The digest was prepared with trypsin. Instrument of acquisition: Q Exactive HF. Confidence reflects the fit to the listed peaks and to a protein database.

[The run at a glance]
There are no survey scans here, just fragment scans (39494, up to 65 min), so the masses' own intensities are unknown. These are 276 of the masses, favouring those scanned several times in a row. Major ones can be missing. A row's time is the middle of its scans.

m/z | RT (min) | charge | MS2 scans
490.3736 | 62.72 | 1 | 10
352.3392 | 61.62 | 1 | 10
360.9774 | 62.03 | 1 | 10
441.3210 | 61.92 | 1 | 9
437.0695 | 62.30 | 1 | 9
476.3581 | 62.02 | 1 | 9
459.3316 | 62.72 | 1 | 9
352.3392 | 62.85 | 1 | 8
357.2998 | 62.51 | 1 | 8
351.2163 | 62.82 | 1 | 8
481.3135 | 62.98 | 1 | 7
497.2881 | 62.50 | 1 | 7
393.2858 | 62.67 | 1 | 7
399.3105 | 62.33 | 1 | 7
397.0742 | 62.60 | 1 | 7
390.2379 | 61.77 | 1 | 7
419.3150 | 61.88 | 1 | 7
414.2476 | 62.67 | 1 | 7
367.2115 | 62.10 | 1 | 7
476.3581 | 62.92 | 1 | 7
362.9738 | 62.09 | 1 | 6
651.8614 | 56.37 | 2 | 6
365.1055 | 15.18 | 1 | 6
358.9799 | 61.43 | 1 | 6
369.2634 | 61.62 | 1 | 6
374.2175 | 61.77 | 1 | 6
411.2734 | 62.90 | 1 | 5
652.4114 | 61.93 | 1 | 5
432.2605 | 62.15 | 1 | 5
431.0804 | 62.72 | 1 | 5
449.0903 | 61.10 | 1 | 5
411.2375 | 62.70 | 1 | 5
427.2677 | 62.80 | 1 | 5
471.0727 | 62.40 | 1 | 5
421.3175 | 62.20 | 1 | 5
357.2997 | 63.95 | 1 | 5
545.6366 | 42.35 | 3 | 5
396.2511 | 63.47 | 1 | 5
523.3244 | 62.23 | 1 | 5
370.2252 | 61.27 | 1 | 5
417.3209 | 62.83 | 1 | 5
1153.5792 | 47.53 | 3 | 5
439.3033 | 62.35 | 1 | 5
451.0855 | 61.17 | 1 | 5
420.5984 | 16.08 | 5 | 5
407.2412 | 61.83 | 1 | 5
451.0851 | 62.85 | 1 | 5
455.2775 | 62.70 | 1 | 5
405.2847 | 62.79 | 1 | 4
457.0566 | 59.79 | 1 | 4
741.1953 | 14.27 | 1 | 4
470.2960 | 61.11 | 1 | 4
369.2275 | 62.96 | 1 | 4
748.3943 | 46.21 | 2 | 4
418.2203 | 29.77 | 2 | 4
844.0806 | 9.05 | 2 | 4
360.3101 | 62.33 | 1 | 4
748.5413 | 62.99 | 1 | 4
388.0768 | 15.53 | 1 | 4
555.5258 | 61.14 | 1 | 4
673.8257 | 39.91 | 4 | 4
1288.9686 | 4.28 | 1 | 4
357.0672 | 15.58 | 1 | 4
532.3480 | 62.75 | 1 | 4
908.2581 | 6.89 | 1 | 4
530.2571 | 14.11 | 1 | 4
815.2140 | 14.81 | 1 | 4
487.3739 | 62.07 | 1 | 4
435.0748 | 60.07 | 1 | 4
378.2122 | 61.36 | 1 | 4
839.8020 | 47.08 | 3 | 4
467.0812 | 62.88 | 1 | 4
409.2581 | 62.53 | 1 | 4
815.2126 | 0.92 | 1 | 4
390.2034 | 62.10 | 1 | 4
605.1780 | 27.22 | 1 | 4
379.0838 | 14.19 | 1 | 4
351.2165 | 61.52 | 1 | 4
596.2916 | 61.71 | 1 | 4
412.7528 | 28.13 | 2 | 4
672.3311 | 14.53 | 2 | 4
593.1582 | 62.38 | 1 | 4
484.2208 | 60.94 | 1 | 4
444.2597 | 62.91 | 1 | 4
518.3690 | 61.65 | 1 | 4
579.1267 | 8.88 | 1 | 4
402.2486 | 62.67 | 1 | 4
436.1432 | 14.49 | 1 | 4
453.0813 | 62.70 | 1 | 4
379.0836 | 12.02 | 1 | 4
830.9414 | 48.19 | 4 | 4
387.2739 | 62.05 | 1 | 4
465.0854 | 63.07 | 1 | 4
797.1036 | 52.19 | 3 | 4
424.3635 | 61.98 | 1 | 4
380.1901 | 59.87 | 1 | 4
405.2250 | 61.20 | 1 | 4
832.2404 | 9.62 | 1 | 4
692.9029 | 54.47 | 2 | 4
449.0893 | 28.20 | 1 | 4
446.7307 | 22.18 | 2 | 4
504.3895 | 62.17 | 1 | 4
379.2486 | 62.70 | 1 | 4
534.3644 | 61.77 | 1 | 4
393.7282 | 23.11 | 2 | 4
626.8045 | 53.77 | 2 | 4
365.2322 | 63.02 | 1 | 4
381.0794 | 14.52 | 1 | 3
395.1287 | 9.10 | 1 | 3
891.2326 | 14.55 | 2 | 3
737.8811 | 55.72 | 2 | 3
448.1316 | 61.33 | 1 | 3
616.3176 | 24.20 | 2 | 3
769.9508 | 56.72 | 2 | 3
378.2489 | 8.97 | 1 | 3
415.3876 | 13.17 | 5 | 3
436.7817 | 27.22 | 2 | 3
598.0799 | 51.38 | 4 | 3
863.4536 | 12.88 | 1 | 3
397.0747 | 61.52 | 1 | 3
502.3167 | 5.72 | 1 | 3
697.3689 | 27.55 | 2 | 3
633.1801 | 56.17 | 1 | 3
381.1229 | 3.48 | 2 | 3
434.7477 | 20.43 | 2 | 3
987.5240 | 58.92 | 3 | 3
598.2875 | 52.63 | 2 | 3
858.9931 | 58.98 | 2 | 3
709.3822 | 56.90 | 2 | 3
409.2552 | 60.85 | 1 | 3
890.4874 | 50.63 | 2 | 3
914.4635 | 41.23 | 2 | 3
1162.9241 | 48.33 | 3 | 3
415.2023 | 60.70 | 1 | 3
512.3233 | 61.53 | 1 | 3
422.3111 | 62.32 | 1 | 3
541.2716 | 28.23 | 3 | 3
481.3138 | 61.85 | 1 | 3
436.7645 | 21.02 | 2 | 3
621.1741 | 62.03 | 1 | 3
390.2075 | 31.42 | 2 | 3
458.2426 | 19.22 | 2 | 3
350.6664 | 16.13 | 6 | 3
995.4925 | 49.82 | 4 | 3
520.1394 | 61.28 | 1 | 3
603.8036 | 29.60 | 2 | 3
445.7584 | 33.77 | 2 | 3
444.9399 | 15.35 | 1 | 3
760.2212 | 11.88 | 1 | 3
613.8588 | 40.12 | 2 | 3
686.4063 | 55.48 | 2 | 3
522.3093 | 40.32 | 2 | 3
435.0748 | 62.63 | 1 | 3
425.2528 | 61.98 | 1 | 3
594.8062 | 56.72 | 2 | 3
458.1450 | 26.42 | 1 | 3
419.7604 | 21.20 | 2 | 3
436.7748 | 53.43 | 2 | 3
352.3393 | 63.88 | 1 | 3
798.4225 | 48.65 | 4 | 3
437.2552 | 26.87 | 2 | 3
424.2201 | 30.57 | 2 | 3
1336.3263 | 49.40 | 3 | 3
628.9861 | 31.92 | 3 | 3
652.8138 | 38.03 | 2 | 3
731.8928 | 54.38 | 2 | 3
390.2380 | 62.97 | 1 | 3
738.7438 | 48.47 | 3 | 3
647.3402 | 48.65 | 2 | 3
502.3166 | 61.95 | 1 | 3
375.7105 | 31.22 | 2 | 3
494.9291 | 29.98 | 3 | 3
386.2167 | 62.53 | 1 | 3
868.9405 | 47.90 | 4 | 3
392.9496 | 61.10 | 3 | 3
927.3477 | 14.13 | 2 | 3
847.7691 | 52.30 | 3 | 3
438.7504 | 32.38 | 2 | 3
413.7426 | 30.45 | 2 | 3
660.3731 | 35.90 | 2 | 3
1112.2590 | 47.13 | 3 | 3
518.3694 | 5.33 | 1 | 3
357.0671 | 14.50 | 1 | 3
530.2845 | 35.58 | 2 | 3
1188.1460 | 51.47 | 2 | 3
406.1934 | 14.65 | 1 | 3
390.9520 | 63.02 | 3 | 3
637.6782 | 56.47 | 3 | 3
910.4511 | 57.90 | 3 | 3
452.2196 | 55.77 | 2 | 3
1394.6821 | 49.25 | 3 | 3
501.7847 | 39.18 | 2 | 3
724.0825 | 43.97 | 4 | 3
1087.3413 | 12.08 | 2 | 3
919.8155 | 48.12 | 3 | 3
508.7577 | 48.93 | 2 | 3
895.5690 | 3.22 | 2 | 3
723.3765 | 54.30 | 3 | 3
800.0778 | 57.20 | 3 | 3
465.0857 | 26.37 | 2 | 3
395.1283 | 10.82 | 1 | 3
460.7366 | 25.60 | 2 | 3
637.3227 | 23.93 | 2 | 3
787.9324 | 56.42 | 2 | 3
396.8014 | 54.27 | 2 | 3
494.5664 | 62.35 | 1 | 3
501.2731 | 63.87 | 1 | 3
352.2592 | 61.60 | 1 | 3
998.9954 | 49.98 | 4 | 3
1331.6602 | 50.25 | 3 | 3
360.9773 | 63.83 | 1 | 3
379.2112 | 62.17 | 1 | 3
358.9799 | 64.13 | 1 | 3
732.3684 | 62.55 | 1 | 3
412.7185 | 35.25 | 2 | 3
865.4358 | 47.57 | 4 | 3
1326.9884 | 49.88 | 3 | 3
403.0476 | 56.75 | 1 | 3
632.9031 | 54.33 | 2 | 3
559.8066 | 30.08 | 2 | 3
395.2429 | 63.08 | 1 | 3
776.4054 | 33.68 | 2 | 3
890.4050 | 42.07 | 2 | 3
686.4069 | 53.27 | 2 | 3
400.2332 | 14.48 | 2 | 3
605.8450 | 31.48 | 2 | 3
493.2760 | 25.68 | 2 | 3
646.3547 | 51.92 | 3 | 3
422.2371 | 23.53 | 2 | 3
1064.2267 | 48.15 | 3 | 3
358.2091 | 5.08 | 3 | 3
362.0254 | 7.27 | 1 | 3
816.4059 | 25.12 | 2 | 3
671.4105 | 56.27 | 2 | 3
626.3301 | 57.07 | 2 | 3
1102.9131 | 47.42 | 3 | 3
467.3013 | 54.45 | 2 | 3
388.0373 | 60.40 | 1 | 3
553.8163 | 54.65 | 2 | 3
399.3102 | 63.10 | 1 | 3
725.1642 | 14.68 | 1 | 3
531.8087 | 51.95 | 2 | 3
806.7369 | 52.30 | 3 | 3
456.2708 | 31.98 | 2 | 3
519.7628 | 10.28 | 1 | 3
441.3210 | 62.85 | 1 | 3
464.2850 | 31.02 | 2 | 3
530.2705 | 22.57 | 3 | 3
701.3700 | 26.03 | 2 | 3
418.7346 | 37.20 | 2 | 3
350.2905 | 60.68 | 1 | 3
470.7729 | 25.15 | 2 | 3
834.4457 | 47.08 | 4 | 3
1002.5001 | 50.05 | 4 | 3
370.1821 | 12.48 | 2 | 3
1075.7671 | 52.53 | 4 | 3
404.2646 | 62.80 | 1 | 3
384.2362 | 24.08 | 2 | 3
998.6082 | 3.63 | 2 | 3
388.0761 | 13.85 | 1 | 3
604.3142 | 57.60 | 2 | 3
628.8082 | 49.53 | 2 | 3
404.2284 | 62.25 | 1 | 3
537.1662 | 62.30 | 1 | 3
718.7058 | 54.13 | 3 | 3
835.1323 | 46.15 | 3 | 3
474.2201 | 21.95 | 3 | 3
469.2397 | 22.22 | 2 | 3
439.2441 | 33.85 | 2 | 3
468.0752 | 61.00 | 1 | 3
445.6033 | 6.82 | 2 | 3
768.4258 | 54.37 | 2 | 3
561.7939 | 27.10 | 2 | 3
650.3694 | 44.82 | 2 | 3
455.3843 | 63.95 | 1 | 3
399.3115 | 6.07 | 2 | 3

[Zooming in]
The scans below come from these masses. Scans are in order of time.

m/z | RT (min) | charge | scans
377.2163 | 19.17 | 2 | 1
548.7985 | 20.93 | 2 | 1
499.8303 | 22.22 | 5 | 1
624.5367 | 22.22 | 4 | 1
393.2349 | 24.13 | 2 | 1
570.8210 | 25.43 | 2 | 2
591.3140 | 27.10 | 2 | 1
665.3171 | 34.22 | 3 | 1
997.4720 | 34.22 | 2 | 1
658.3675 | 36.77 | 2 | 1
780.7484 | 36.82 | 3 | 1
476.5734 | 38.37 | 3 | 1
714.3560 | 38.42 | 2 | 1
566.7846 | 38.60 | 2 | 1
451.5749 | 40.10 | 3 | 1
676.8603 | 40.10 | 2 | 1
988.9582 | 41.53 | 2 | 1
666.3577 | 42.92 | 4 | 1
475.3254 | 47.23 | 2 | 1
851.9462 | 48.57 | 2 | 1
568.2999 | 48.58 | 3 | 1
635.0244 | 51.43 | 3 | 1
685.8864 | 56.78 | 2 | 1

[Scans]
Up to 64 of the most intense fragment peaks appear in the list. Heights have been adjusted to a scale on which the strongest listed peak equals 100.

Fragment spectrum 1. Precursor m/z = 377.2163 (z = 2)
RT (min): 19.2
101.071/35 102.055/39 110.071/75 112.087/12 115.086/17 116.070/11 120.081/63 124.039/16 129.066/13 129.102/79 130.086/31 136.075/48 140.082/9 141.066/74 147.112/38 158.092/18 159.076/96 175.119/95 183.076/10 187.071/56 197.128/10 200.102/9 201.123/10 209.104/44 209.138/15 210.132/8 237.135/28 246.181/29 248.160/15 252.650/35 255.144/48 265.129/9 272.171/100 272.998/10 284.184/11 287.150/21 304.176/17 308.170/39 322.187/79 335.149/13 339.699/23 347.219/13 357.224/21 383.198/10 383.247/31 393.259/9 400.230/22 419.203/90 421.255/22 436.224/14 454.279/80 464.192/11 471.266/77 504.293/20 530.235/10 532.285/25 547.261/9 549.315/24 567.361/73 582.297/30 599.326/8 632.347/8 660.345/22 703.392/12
Peak annotations: y1 +K 147.112; y2 +V 246.181; y4 +AH 454.279; y5 +L 567.361; y5^2 284.184; b2 +AD 187.071; y1-18 129.102; y1-17 130.086; a2 159.076; internal-AHV 308.170; internal-LAH 322.187; internal-LAHV 421.255; Imm-H 110.071
ID: ADLAHVK (confidence 95%)
Apparently also in the isolation window: FRDIQAQPR, charge 3, m/z 377.54; its peaks: y1 175.119; y2 272.171; b2 304.176; y3 400.230; b3 419.203; y4 471.266; b4 532.285; y5 599.326; b5 660.345

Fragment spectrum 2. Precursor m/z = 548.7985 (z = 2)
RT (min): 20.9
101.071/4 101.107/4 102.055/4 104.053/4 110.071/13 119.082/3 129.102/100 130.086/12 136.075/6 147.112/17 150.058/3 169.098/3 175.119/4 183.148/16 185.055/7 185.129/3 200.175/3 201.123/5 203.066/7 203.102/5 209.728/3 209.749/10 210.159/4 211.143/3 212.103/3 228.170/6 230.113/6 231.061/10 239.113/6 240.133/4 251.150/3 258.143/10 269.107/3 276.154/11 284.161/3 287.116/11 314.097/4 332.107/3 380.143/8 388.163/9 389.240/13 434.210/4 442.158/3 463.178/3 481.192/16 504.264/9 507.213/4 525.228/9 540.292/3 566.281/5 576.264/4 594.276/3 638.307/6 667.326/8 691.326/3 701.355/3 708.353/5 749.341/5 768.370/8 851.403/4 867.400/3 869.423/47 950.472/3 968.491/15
Peak annotations: y1 +K 147.112; y2 +E 276.154; y3 +I 389.240; y4 +D 504.264; y5 +Y 667.326; y6 +T 768.370; y7 +T 869.423; y8 +V 968.491; b2 +KV 228.170; b6 708.353; b8 +IE 950.472; y1-18 129.102; y1-17 130.086; y2-18 258.143; y7-18 851.403; b2-18 210.159; b2-17 211.143; b6-17 691.326; a1 101.107; a2 200.175; internal-TYD 380.143; internal-TTYD 481.192; Imm-E 102.055; Imm-Y 136.075
ID: KVTTYDIEK (confidence 99%)

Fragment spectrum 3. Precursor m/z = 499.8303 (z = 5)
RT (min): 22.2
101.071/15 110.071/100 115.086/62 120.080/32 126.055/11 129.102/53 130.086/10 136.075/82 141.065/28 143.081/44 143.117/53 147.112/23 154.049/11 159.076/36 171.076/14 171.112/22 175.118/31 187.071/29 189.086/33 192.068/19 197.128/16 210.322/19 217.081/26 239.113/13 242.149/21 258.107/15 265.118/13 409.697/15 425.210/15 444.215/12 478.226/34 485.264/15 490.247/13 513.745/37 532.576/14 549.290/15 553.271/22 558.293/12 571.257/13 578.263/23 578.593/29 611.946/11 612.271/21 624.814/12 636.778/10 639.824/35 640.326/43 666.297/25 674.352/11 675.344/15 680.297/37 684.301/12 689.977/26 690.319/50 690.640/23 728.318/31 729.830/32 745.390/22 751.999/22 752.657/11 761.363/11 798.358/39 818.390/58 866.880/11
Peak annotations: y1 +R 175.118; y3 +SY 425.210; y4 +Q 553.271; y6 +AH 761.363; y7 +G 818.390; y7^2 409.697; y8^2 +H 478.226; y9^2 +A 513.745; y10^2 +D 571.257; y11^2 +M 636.778; y12^2 +S 680.297; y13^2 +V 729.830; y14^2 +H 798.358; y14^3 532.576; y15^2 +H 866.880; y15^3 578.263; y16^3 +T 611.946; y17^3 +Y 666.297; y18^3 +A 689.977; y19^3 +D 728.318; y20^3 +A 751.999; b2 +AA 143.081; b3 +V 242.149; a2 115.086; internal-AV-28 143.117; internal-AD-28 159.076; internal-AV 171.112; internal-AD 187.071; internal-TH 239.113; internal-ADA 258.107; internal-YT 265.118; Imm-Q 101.071; Imm-H 110.071; Imm-Y 136.075; y15^3+i 578.593
ID: AAVADAYTHHVSMDAHGAHQSYR (confidence 99%)

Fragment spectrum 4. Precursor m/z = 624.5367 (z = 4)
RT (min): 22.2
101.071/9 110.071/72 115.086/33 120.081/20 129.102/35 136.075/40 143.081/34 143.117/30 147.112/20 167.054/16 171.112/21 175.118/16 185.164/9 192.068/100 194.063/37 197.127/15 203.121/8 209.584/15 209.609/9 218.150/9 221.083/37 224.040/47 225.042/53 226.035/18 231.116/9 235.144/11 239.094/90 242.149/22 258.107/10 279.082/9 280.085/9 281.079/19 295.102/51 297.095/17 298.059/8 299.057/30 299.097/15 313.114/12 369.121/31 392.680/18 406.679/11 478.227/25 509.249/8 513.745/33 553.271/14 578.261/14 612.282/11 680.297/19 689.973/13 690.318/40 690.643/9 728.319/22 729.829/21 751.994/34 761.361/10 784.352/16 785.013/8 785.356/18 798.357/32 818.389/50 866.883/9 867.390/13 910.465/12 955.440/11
Same neutral mass as scan 3, in a different charge state and at about the same time. Recurring here: scan 3's y12^2, y13^2, y14^2, y15^2, y15^3, y18^3, y19^3 and y20^3.
Peak annotations: y1 +R 175.118; y4 +QSY 553.271; y6 +AH 761.361; y7 +G 818.389; y8 +H 955.440; y8^2 478.227; y9^2 +A 513.745; y12^2 +SMD 680.297; y13^2 +V 729.829; y14^2 +H 798.357; y15^2 +H 866.883; y15^3 578.261; y18^3 +AYT 689.973; y19^3 +D 728.319; y20^3 +A 751.994; y21^3 +V 785.013; b2 +AA 143.081; b3 +V 242.149; a2 115.086; internal-ADA 258.107; Imm-Q 101.071; Imm-H 110.071; Imm-Y 136.075; y15^2+i 867.390
ID: AAVADAYTHHVSMDAHGAHQSYR (confidence 99%)

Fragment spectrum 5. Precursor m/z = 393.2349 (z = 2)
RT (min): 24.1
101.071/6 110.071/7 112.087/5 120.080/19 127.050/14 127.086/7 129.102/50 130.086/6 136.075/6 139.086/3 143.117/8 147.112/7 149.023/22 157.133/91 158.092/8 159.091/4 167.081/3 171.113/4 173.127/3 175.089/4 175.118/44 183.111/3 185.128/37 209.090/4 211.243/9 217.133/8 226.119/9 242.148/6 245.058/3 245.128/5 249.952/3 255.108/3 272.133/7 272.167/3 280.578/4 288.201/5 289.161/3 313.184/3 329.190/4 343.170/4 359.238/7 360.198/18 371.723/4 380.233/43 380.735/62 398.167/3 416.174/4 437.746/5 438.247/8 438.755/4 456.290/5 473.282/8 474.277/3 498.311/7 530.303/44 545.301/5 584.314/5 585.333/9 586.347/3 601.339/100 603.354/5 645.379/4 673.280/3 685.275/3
Peak annotations: y1 +R 175.118; y2 +N 289.161; y3 +A 360.198; y4 +L 473.282; y5 +G 530.303; y6 +A 601.339; b2 +AL 185.128; b4 +AG 313.184; y1-17 158.092; y2-17 272.133; y3-17 343.170; y6-17 584.314; a2 157.133; internal-GL-28 143.117; internal-GL 171.113; internal-LAG 242.148; Imm-R-17 112.087
ID: ALAGLANR (confidence 98%)

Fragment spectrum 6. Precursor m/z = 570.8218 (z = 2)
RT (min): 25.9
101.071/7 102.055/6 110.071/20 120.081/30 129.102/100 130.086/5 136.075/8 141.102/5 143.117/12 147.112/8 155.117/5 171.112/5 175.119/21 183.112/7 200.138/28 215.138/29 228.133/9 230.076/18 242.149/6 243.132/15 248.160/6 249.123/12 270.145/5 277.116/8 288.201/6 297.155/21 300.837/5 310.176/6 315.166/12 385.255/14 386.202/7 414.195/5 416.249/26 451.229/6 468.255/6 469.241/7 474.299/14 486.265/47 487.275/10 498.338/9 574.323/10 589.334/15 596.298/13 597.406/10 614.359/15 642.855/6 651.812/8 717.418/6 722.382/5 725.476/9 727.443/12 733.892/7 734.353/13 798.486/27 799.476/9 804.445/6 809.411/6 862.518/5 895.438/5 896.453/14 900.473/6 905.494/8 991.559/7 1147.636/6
Peak annotations: y1 +K 147.112; y5 486.265; y6 +K 614.359; y7 +I 727.443; y8 +A 798.486; b3 +GDG 230.076; b5 +IA 414.195; y1-18 129.102; y1-17 130.086; y5-17 469.241; a5 386.202
ID: GDGIAIKPAGNK (confidence 99%)

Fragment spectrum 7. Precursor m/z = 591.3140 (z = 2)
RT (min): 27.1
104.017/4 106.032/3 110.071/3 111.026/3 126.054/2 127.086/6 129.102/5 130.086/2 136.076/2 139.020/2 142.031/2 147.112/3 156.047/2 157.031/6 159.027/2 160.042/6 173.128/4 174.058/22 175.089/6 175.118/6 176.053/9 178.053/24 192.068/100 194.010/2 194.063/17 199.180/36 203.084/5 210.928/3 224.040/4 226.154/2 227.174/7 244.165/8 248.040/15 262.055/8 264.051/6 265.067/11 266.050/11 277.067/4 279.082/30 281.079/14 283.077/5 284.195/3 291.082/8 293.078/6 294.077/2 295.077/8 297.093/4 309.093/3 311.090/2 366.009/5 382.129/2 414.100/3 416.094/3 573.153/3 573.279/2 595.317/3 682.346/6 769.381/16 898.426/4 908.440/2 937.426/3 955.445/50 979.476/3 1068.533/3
Peak annotations: y1 +R 175.118; y5 595.317; y6 +S 682.346; y7 +S 769.381; y8 +E 898.426; y9 +G 955.445; y10 +I 1068.533; b2 +LI 227.174; b3 +G 284.195; y9-18 937.426; a2 199.180; Imm-Y 136.076
ID: LIGESSGTVYR (confidence 99%)

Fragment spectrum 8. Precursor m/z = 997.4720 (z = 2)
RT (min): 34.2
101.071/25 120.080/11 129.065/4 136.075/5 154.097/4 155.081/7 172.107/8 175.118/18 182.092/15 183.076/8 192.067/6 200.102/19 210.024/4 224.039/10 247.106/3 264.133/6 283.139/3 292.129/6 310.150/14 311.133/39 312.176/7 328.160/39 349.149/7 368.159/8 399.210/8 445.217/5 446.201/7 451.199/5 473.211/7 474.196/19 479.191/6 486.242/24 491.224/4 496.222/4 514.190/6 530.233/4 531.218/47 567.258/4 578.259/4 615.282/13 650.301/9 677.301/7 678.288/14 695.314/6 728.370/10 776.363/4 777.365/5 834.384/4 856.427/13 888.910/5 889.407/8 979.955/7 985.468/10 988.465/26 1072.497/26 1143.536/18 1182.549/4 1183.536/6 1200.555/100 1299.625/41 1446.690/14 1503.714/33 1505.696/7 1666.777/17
Peak annotations: y1 +R 175.118; y2 +H 312.176; y3 +S 399.210; y4 +S 486.242; y5 +E 615.282; y6 +L 728.370; y7 +Q 856.427; y8 +E 985.468; y9 +S 1072.497; y10 +A 1143.536; y11 +G 1200.555; y12 +V 1299.625; y13 +F 1446.690; y14 +G 1503.714; y15 +Y 1666.777; b2 +QA 200.102; b3 +Q 328.160; b4 +Y 491.224; b6 +GF 695.314; y11-18 1182.549; y11-17 1183.536; y16-18^2 888.910; y16-17^2 889.407; b2-18 182.092; b2-17 183.076; b3-18 310.150; b3-17 311.133; b4-18 473.211; b4-17 474.196; b5-18 530.233; b5-17 531.218; b6-18 677.301; b6-17 678.288; b7-18 776.363; a1 101.071; a2 172.107; precursor-18^2 988.465; internal-GA 129.065; internal-QY-28 264.133; internal-QY 292.129; internal-QYG 349.149; internal-YGF 368.159; Imm-F 120.080; Imm-Y 136.075
ID: QAQYGFVGASEQLESSHR (confidence 99%)

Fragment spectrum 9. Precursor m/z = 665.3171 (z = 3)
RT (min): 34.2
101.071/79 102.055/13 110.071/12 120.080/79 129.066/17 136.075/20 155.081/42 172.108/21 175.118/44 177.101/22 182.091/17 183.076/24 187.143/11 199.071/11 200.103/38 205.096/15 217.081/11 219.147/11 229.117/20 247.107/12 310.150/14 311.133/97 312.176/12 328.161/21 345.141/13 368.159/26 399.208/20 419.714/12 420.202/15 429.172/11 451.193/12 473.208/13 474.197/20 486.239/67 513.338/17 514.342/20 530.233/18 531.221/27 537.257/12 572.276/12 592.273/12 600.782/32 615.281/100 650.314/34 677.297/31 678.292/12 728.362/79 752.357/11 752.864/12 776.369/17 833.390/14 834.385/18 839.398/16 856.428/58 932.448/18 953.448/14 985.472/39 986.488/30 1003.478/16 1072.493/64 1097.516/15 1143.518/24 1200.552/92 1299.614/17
Same neutral mass as scan 8, at another charge and at about the same time. Recurring here: that scan's y5, y6, y7, y8, y9, y10, y11 and y12.
Peak annotations: y1 +R 175.118; y2 +H 312.176; y3 +S 399.208; y4 +S 486.239; y5 +E 615.281; y6 +L 728.362; y7 +Q 856.428; y8 +E 985.472; y9 +S 1072.493; y10 +A 1143.518; y10^2 572.276; y11 +G 1200.552; y11^2 600.782; y12 +V 1299.614; y12^2 650.314; y14^2 +GF 752.357; b2 +QA 200.103; b3 +Q 328.161; y7-17 839.398; y7-18^2 419.714; y7-17^2 420.202; y11-17^2 592.273; b2-18 182.091; b2-17 183.076; b3-18 310.150; b3-17 311.133; b4-18 473.208; b4-17 474.197; b5-18 530.233; b5-17 531.221; b6-18 677.297; b6-17 678.292; b7-18 776.369; b8-18 833.390; a1 101.071; a2 172.108; internal-GA 129.066; internal-GF-28 177.101; internal-SE-18 199.071; internal-GF 205.096; internal-SE 217.081; internal-SEQ 345.141; internal-YGF 368.159; Imm-E 102.055; Imm-H 110.071; Imm-F 120.080; Imm-Y 136.075; y14^2+i 752.864
ID: QAQYGFVGASEQLESSHR (confidence 99%)

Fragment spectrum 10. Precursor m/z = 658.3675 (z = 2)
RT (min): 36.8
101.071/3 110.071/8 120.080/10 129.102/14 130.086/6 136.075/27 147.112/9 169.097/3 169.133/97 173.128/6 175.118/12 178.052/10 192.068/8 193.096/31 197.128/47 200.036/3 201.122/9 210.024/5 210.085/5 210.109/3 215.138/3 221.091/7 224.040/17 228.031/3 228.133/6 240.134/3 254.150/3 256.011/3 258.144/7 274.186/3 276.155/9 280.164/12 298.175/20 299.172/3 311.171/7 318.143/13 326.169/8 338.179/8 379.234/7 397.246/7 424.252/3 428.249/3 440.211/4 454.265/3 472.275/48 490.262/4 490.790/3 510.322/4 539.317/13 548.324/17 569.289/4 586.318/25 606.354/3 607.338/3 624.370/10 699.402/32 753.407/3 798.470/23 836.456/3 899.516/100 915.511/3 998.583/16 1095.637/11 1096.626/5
Peak annotations: y1 +K 147.112; y2 +E 276.155; y4 +PV 472.275; y5 +N 586.318; y6 +I 699.402; y7 +V 798.470; y8 +T 899.516; y9 +V 998.583; y10 +P 1095.637; y10^2 548.324; b2 +GY 221.091; b3 +P 318.143; y1-18 129.102; y1-17 130.086; y2-18 258.144; y4-18 454.265; y5-17 569.289; y9-18^2 490.790; y10-18^2 539.317; a2 193.096; internal-PV-28 169.133; internal-VT-28 173.128; internal-PV 197.128; internal-VT 201.122; internal-IN 228.133; internal-PVT-18 280.164; internal-PVT 298.175; internal-NPV 311.171; internal-PVE 326.169; internal-PVTV 397.246; internal-VINP 424.252; internal-TVIN 428.249; internal-NPVE 440.211; internal-PVTVIN 624.370; Imm-Y 136.075
ID: GYPVTVINPVEK (confidence 99%)

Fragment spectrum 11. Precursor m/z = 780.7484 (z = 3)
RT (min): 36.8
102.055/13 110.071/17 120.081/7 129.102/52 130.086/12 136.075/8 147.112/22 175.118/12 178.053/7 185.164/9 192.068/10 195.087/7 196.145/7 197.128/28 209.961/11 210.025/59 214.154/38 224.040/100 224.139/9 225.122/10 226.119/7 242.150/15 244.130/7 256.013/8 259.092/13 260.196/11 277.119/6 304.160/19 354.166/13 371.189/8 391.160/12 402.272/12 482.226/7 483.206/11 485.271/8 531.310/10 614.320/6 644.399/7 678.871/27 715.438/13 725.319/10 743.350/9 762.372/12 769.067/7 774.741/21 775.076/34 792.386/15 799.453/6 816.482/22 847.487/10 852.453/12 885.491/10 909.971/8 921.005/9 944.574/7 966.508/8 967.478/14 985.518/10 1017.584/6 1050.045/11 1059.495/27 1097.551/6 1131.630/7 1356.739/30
Peak annotations: y1 +K 147.112; y2 +L 260.196; y4 +AA 402.272; y5 +E 531.310; y6 +I 644.399; y7 +A 715.438; y8 +T 816.482; y9 +K 944.574; y13 1356.739; y13^2 678.871; y15^2 +KL 799.453; y17^2 +GD 885.491; y18^2 +A 921.005; y19^2 +E 985.518; y20^2 +E 1050.045; b2 +QL 242.150; b3 +E 371.189; b21^2 1097.551; y1-18 129.102; y1-17 130.086; b2-18 224.139; b2-17 225.122; b3-17 354.166; b4-18 482.226; b4-17 483.206; b7-18 725.319; b9-17 967.478; a2 214.154; precursor-18^3 774.741; precursor-17^3 775.076; internal-DK 244.130; internal-EE 259.092; Imm-E 102.055
ID: QLEEAGDKLPAEDKTAIEAALK (confidence 99%)

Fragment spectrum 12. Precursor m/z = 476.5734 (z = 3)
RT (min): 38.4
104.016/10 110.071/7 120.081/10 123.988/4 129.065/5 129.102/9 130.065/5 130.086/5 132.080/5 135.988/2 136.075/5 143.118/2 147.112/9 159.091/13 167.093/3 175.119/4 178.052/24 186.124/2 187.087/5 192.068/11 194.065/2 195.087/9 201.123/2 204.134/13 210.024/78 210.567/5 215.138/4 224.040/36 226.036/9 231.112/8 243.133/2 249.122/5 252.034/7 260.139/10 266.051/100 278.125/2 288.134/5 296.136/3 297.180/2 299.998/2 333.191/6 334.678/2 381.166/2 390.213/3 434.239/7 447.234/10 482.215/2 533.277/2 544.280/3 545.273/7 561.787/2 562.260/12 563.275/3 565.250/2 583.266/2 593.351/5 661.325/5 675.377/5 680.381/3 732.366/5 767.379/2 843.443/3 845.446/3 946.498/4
Peak annotations: y1 +K 147.112; y2 +G 204.134; y3 +W 390.213; y4 +G 447.234; y5 +D 562.260; y6 +V 661.325; y7 +A 732.366; y8 +L 845.446; y9 +T 946.498; b2 +TW 288.134; b4 +GH 482.215; b5 +T 583.266; b7 +LA 767.379; y1-18 129.102; y1-17 130.086; y2-18 186.124; y10-18^2 533.277; y11-18^2 561.787; b5-18 565.250; a2 260.139; internal-GHT-18 278.125; internal-GHT 296.136; internal-WGH 381.166; Imm-H 110.071; Imm-W 159.091
ID: TWGHTLAVDGWGK (confidence 99%)

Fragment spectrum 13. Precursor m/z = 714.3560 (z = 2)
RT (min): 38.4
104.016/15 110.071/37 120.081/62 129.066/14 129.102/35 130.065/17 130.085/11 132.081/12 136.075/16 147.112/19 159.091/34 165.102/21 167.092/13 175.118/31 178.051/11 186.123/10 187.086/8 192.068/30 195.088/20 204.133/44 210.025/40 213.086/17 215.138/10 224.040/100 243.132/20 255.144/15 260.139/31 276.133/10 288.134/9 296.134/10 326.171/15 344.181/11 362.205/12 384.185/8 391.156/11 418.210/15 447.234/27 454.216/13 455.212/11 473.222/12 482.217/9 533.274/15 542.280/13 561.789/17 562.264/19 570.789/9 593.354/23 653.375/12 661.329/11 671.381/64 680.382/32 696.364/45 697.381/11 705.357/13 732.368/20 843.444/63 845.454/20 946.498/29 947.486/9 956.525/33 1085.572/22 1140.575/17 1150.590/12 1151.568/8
The same neutral mass as scan 12, at another charge and at about the same time. Recurring here: that scan's y1, y2, y4, y5, y6, y7, y8 and y9.
Peak annotations: y1 +K 147.112; y2 +G 204.133; y4 +GW 447.234; y5 +D 562.264; y6 +V 661.329; y7 +A 732.368; y8 +L 845.454; y9 +T 946.498; y10^2 +H 542.280; y11 +G 1140.575; y11^2 570.789; b2 +TW 288.134; b4 +GH 482.217; y1-18 129.102; y1-17 130.085; y2-18 186.123; y10-18^2 533.274; y11-18^2 561.789; a2 260.139; a4 454.216; precursor-18^2 705.357; internal-GHT 296.134; Imm-H 110.071; Imm-W 159.091
ID: TWGHTLAVDGWGK (confidence 99%)

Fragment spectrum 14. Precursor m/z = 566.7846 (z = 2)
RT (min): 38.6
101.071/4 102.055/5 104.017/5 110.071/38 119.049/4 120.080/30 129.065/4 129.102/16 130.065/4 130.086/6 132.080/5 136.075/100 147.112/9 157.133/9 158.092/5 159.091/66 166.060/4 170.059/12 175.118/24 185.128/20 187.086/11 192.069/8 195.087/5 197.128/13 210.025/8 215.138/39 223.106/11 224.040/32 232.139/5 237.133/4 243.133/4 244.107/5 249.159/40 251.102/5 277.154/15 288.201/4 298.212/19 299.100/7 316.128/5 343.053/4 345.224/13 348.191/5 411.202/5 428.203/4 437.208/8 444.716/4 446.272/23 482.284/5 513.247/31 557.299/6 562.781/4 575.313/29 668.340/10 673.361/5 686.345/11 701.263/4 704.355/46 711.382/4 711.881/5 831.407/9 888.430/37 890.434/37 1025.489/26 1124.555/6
Peak annotations: y1 +R 175.118; y2 +I 288.201; y3 +G 345.224; y4 +T 446.272; y5 +E 575.313; y6 +E 704.355; y7 +W 890.434; b2 +EL 243.133; y1-17 158.092; y5-18 557.299; y6-18 686.345; y7-17^2 437.208; b3-18 411.202; a1 102.055; a2 215.138; Imm-W 159.091
ID: ELWEETGIR (confidence 99%)
Apparently also in the isolation window: YLALLVHGYGEHLGR, charge 3, m/z 566.64; its peaks: y2 232.139; b2 277.154; b3 348.191; y4 482.284; y7 831.407; y8 888.430; y9 1025.489; y10 1124.555

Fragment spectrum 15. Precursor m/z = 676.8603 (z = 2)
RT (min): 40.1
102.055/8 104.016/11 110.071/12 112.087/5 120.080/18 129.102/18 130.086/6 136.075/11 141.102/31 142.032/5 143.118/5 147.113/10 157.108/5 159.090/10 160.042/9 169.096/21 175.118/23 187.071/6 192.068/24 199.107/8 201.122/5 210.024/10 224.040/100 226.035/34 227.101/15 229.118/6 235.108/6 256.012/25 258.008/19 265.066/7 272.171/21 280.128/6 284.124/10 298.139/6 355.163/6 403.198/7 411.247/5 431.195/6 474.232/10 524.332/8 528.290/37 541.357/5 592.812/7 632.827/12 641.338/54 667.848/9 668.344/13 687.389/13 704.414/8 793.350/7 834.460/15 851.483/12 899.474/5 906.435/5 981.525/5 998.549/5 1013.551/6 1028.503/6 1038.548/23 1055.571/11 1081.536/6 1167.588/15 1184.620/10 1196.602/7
Peak annotations: y1 +R 175.118; y2 +P 272.171; y4 +LR 541.357; y5 +Y 704.414; y6 +F 851.483; y7 +F 998.549; y8 +G 1055.571; y8^2 528.290; y9 +E 1184.620; y9^2 592.812; y10^2 +P 641.338; b2 +AP 169.096; b3 +E 298.139; b4 +G 355.163; b9 1081.536; y1-18 157.108; y3-17 411.247; y4-17 524.332; y5-17 687.389; y6-17 834.460; y7-17 981.525; y8-17 1038.548; y9-17 1167.588; y10-17^2 632.827; b3-18 280.128; a2 141.102; precursor-18^2 667.848; precursor-17^2 668.344; internal-EG 187.071; internal-PE-28 199.107; internal-PE 227.101; internal-PEG 284.124; Imm-E 102.055; Imm-R-17 112.087; Imm-F 120.080; Imm-Y 136.075
ID: APEGFFYLRPR (confidence 99%)

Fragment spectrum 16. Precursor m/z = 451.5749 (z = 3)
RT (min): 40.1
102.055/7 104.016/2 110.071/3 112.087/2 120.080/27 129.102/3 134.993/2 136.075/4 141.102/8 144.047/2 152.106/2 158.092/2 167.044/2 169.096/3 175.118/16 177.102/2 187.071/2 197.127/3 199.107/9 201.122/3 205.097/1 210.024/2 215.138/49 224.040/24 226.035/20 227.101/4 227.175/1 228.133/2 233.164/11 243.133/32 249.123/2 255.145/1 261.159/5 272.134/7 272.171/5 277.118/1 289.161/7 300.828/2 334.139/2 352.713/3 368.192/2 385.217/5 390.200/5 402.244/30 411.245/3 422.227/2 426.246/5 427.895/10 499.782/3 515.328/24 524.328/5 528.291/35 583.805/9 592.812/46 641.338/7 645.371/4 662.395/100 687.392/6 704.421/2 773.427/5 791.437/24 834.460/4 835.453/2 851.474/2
Same neutral mass as scan 15, at another charge and at about the same time. Recurring here: that scan's b2, y1, y2, y5, y8^2, y9^2 and y10^2.
Peak annotations: y1 +R 175.118; y2 +P 272.171; y5 +YLR 704.421; y5^2 352.713; y6^2 +F 426.246; y7^2 +F 499.782; y8^2 +G 528.291; y9^2 +E 592.812; y10^2 +P 641.338; y10^3 427.895; b2 +AP 169.096; y1-17 158.092; y2-17 255.145; y3-17 411.245; y4-17 524.328; y5-17 687.392; y6-17 834.460; y9-18^2 583.805; a2 141.102; internal-EGF 334.139; Imm-E 102.055; Imm-R-17 112.087; Imm-F 120.080; Imm-Y 136.075
ID: APEGFFYLRPR (confidence 99%)

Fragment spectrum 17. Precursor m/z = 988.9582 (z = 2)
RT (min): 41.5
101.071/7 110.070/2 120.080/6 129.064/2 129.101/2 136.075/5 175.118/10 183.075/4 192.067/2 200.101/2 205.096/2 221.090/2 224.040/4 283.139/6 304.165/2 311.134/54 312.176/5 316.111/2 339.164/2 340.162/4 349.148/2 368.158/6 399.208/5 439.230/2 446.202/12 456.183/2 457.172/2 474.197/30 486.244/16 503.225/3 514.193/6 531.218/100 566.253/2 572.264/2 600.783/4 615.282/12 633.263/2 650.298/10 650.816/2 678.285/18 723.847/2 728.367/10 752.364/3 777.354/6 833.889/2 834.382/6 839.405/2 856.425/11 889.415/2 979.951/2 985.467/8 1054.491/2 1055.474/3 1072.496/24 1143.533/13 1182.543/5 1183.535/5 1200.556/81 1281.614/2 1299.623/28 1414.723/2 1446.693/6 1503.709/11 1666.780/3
Against scan 8, the neutral mass is about 17.03 Da lighter. Recurring here: scan 8's y8, y9, y10, y11, y12, y13, y14 and y15. Shifted by that mass: that scan's b2 to 183.075, b3 to 311.134, b4 to 474.197, b6 to 678.285.
Peak annotations: y1 +R 175.118; y2 +H 312.176; y3 +S 399.208; y4 +S 486.244; y5 +E 615.282; y6 +L 728.367; y7 +Q 856.425; y8 +E 985.467; y9 +S 1072.496; y10 +A 1143.533; y10^2 572.264; y11 +G 1200.556; y11^2 600.783; y12 +V 1299.623; y13 +F 1446.693; y13^2 723.847; y14 +G 1503.709; y14^2 752.364; y15 +Y 1666.780; y15^2 833.889; b2 +[Gln->pyro-Glu]-QA 183.075; b3 +Q 311.134; b4 +Y 474.197; b5 +G 531.218; b6 +F 678.285; b7 +V 777.354; b8 +G 834.382; y7-17 839.405; y9-18 1054.491; y9-17 1055.474; y11-18 1182.543; y11-17 1183.535; y12-18 1281.614; y16-17^2 889.415; b4-18 456.183; b4-17 457.172; b5-17 514.193; a3 283.139; a4 446.202; a5 503.225; precursor-18^2 979.951; internal-GA 129.064; internal-AQ 200.101; internal-GF 205.096; internal-YG 221.090; internal-GFV 304.165; internal-QYG 349.148; internal-YGF 368.158; Imm-Q 101.071; Imm-H 110.070; Imm-F 120.080; Imm-Y 136.075
ID: [Gln->pyro-Glu]-QAQYGFVGASEQLESSHR (confidence 99%)

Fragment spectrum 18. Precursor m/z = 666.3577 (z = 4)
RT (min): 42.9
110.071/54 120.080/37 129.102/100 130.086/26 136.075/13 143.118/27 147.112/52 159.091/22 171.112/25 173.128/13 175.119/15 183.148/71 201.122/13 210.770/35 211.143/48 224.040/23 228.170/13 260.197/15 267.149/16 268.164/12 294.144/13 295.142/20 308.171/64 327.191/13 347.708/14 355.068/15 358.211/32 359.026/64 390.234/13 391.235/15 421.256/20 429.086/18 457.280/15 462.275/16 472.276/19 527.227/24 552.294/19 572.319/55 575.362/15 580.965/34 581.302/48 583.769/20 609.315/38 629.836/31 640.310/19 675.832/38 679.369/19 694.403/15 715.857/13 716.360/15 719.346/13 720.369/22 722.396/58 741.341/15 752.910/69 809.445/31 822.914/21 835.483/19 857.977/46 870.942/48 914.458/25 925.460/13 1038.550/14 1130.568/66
Peak annotations: y1 +K 147.112; y2 +I 260.197; y3 +M 391.235; y4 +A 462.275; y12^2 715.857; y16^2 870.942; y16^3 580.965; y17^2 +S 914.458; b2 +AV 171.112; b3 +H 308.171; b4 +I 421.256; b5 +M 552.294; b6 +G 609.315; b7 +L 722.396; b8 +L 835.483; y1-18 129.102; y1-17 130.086; a2 143.118; a7 694.403; Imm-H 110.071; y16^3+i 581.302; y12^2+i 716.360
ID: AVHIMGLLSPGGVHSHDEHILAMIK (confidence 99%)

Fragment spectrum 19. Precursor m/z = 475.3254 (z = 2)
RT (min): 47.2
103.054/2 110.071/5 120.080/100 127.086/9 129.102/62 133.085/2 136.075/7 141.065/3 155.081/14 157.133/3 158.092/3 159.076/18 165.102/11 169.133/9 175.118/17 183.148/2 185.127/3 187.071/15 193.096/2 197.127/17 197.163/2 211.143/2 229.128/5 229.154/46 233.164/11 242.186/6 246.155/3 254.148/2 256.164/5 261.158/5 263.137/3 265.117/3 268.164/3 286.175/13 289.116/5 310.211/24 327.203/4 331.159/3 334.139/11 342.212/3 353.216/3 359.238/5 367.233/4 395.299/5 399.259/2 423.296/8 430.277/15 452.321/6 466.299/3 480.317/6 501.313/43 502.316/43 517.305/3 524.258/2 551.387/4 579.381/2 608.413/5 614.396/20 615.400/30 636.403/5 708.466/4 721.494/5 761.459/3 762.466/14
Peak annotations: y2 +PL 229.154; y3 +G 286.175; y4 +L 399.259; y7 +PVL 708.466; b2 +IK 242.186; b5 +PVL 551.387; b7 +LG 721.494; y3-18 268.164; b4-17^2 211.143
ID: IKPVLLGPL (confidence 55%) or anything else (confidence 45%)

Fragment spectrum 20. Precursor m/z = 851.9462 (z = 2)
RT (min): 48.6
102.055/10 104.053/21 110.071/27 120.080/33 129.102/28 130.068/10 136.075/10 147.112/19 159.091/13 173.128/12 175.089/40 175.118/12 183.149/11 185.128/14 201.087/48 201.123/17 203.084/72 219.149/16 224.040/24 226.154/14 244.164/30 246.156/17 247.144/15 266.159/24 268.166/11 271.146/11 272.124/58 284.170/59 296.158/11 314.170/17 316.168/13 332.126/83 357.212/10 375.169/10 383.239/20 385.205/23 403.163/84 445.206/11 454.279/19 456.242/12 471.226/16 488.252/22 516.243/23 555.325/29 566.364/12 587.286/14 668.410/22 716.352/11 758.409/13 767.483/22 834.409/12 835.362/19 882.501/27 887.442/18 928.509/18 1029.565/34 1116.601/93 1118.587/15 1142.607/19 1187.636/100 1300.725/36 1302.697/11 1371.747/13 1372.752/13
Peak annotations: y1 +K 147.112; y2 +H 284.170; y3 +V 383.239; y4 +A 454.279; y5 +T 555.325; y6 +L 668.410; y7 +V 767.483; y8 +D 882.501; y9 +F 1029.565; y10 +S 1116.601; y11 +A 1187.636; y12 +L 1300.725; y13 +A 1371.747; b2 +MA 203.084; b3 +E 332.126; b4 +A 403.163; b5 +L 516.243; b6 +A 587.286; y1-18 129.102; y2-18 266.159; a2 175.089; a4 375.169; a5 488.252; internal-AL 185.128; internal-AE 201.087; internal-AEA 272.124; internal-EAL-18 296.158; internal-EAL 314.170; internal-AEAL 385.205; Imm-E 102.055; Imm-M 104.053; Imm-H 110.071; Imm-F 120.080; y13+i 1372.752
ID: MAEALASFDVLTAVHK (confidence 99%)

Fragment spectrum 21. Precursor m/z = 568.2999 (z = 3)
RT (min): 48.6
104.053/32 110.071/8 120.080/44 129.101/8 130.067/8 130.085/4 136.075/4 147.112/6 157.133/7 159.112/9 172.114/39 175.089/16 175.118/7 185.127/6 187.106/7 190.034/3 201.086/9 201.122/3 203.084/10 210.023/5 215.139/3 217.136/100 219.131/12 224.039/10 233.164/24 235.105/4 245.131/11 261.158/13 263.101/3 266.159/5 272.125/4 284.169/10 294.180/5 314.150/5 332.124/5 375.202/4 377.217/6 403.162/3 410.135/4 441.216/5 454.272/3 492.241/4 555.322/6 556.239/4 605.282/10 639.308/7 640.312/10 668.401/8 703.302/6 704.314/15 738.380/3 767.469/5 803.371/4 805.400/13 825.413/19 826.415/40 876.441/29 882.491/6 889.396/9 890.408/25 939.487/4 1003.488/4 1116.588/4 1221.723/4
Same neutral mass as scan 20, in a different charge state and at about the same time. Recurring here: scan 20's y1, y2, y4, y5, y6, y7, y8 and y10.
Peak annotations: y1 +K 147.112; y2 +H 284.169; y4 +AV 454.272; y5 +T 555.322; y6 +L 668.401; y7 +V 767.469; y8 +D 882.491; y10 +SF 1116.588; b2 +MA 203.084; b3 +E 332.124; b4 +A 403.162; y1-18 129.101; y1-17 130.085; y2-18 266.159; y4-17^2 219.131; b8-18 803.371; a2 175.089; Imm-M 104.053; Imm-H 110.071; Imm-F 120.080
ID: MAEALASFDVLTAVHK (confidence 99%)

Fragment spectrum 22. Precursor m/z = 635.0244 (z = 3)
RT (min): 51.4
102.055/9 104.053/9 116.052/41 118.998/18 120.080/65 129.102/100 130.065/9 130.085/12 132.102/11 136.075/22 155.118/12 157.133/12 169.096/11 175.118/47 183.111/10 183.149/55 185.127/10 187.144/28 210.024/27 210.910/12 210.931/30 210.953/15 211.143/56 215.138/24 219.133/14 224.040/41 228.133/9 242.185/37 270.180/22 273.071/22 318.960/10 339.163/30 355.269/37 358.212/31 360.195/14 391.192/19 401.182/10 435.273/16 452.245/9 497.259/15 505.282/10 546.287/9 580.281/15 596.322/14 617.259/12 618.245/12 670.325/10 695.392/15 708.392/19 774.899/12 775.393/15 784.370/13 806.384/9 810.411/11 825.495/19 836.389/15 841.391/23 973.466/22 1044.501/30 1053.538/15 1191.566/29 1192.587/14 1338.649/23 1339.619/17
Peak annotations: y1 +R 175.118; y3 +GQ 360.195; y4 +H 497.259; y5 +V 596.322; y6 +V 695.392; y7 +D 810.411; y8 +Y 973.466; y9 +A 1044.501; y10 +F 1191.566; y11 +F 1338.649; y13^2 +PL 774.899; b2 +LK 242.185; b3 +I 355.269; internal-PLF 358.212; Imm-F 120.080; Imm-Y 136.075
ID: LKIPLFFAYDVVHGQR (confidence 99%)

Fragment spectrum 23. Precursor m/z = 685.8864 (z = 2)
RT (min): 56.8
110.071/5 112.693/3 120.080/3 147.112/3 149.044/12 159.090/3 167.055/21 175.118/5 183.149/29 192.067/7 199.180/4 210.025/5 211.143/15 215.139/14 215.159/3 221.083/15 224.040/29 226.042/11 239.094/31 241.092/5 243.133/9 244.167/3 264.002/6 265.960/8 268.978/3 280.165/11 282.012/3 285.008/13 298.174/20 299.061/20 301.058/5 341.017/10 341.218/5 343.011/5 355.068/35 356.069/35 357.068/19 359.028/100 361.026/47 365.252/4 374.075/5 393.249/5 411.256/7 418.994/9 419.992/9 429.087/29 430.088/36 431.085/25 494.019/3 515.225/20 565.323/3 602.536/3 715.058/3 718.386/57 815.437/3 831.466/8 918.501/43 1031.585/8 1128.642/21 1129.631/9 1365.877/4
Peak annotations: y1 +R 175.118; y6 718.386; y7 +L 831.466; y8 +S 918.501; y9 +L 1031.585; y10 +P 1128.642; b2 +LE 243.133; a2 215.139; Imm-F 120.080
ID: LEPLSLPLFGER (confidence 95%)

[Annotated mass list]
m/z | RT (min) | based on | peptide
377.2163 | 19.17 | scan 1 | ADLAHVK
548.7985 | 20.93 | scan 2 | KVTTYDIEK
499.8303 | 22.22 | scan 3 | AAVADAYTHHVSMDAHGAHQSYR
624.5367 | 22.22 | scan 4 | AAVADAYTHHVSMDAHGAHQSYR
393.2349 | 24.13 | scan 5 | ALAGLANR
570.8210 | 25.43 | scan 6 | GDGIAIKPAGNK
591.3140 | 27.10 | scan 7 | LIGESSGTVYR
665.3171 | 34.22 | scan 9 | QAQYGFVGASEQLESSHR
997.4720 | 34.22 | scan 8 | QAQYGFVGASEQLESSHR
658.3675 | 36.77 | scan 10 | GYPVTVINPVEK
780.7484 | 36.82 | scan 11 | QLEEAGDKLPAEDKTAIEAALK
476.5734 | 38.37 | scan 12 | TWGHTLAVDGWGK
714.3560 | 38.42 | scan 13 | TWGHTLAVDGWGK
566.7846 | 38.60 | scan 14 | ELWEETGIR
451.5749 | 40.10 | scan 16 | APEGFFYLRPR
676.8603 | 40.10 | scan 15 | APEGFFYLRPR
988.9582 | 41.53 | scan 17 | [Gln->pyro-Glu]-QAQYGFVGASEQLESSHR
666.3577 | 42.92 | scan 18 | AVHIMGLLSPGGVHSHDEHILAMIK
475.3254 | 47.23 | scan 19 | IKPVLLGPL (uncertain)
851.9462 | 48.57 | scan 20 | MAEALASFDVLTAVHK
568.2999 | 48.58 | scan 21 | MAEALASFDVLTAVHK
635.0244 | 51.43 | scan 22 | LKIPLFFAYDVVHGQR
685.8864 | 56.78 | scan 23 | LEPLSLPLFGER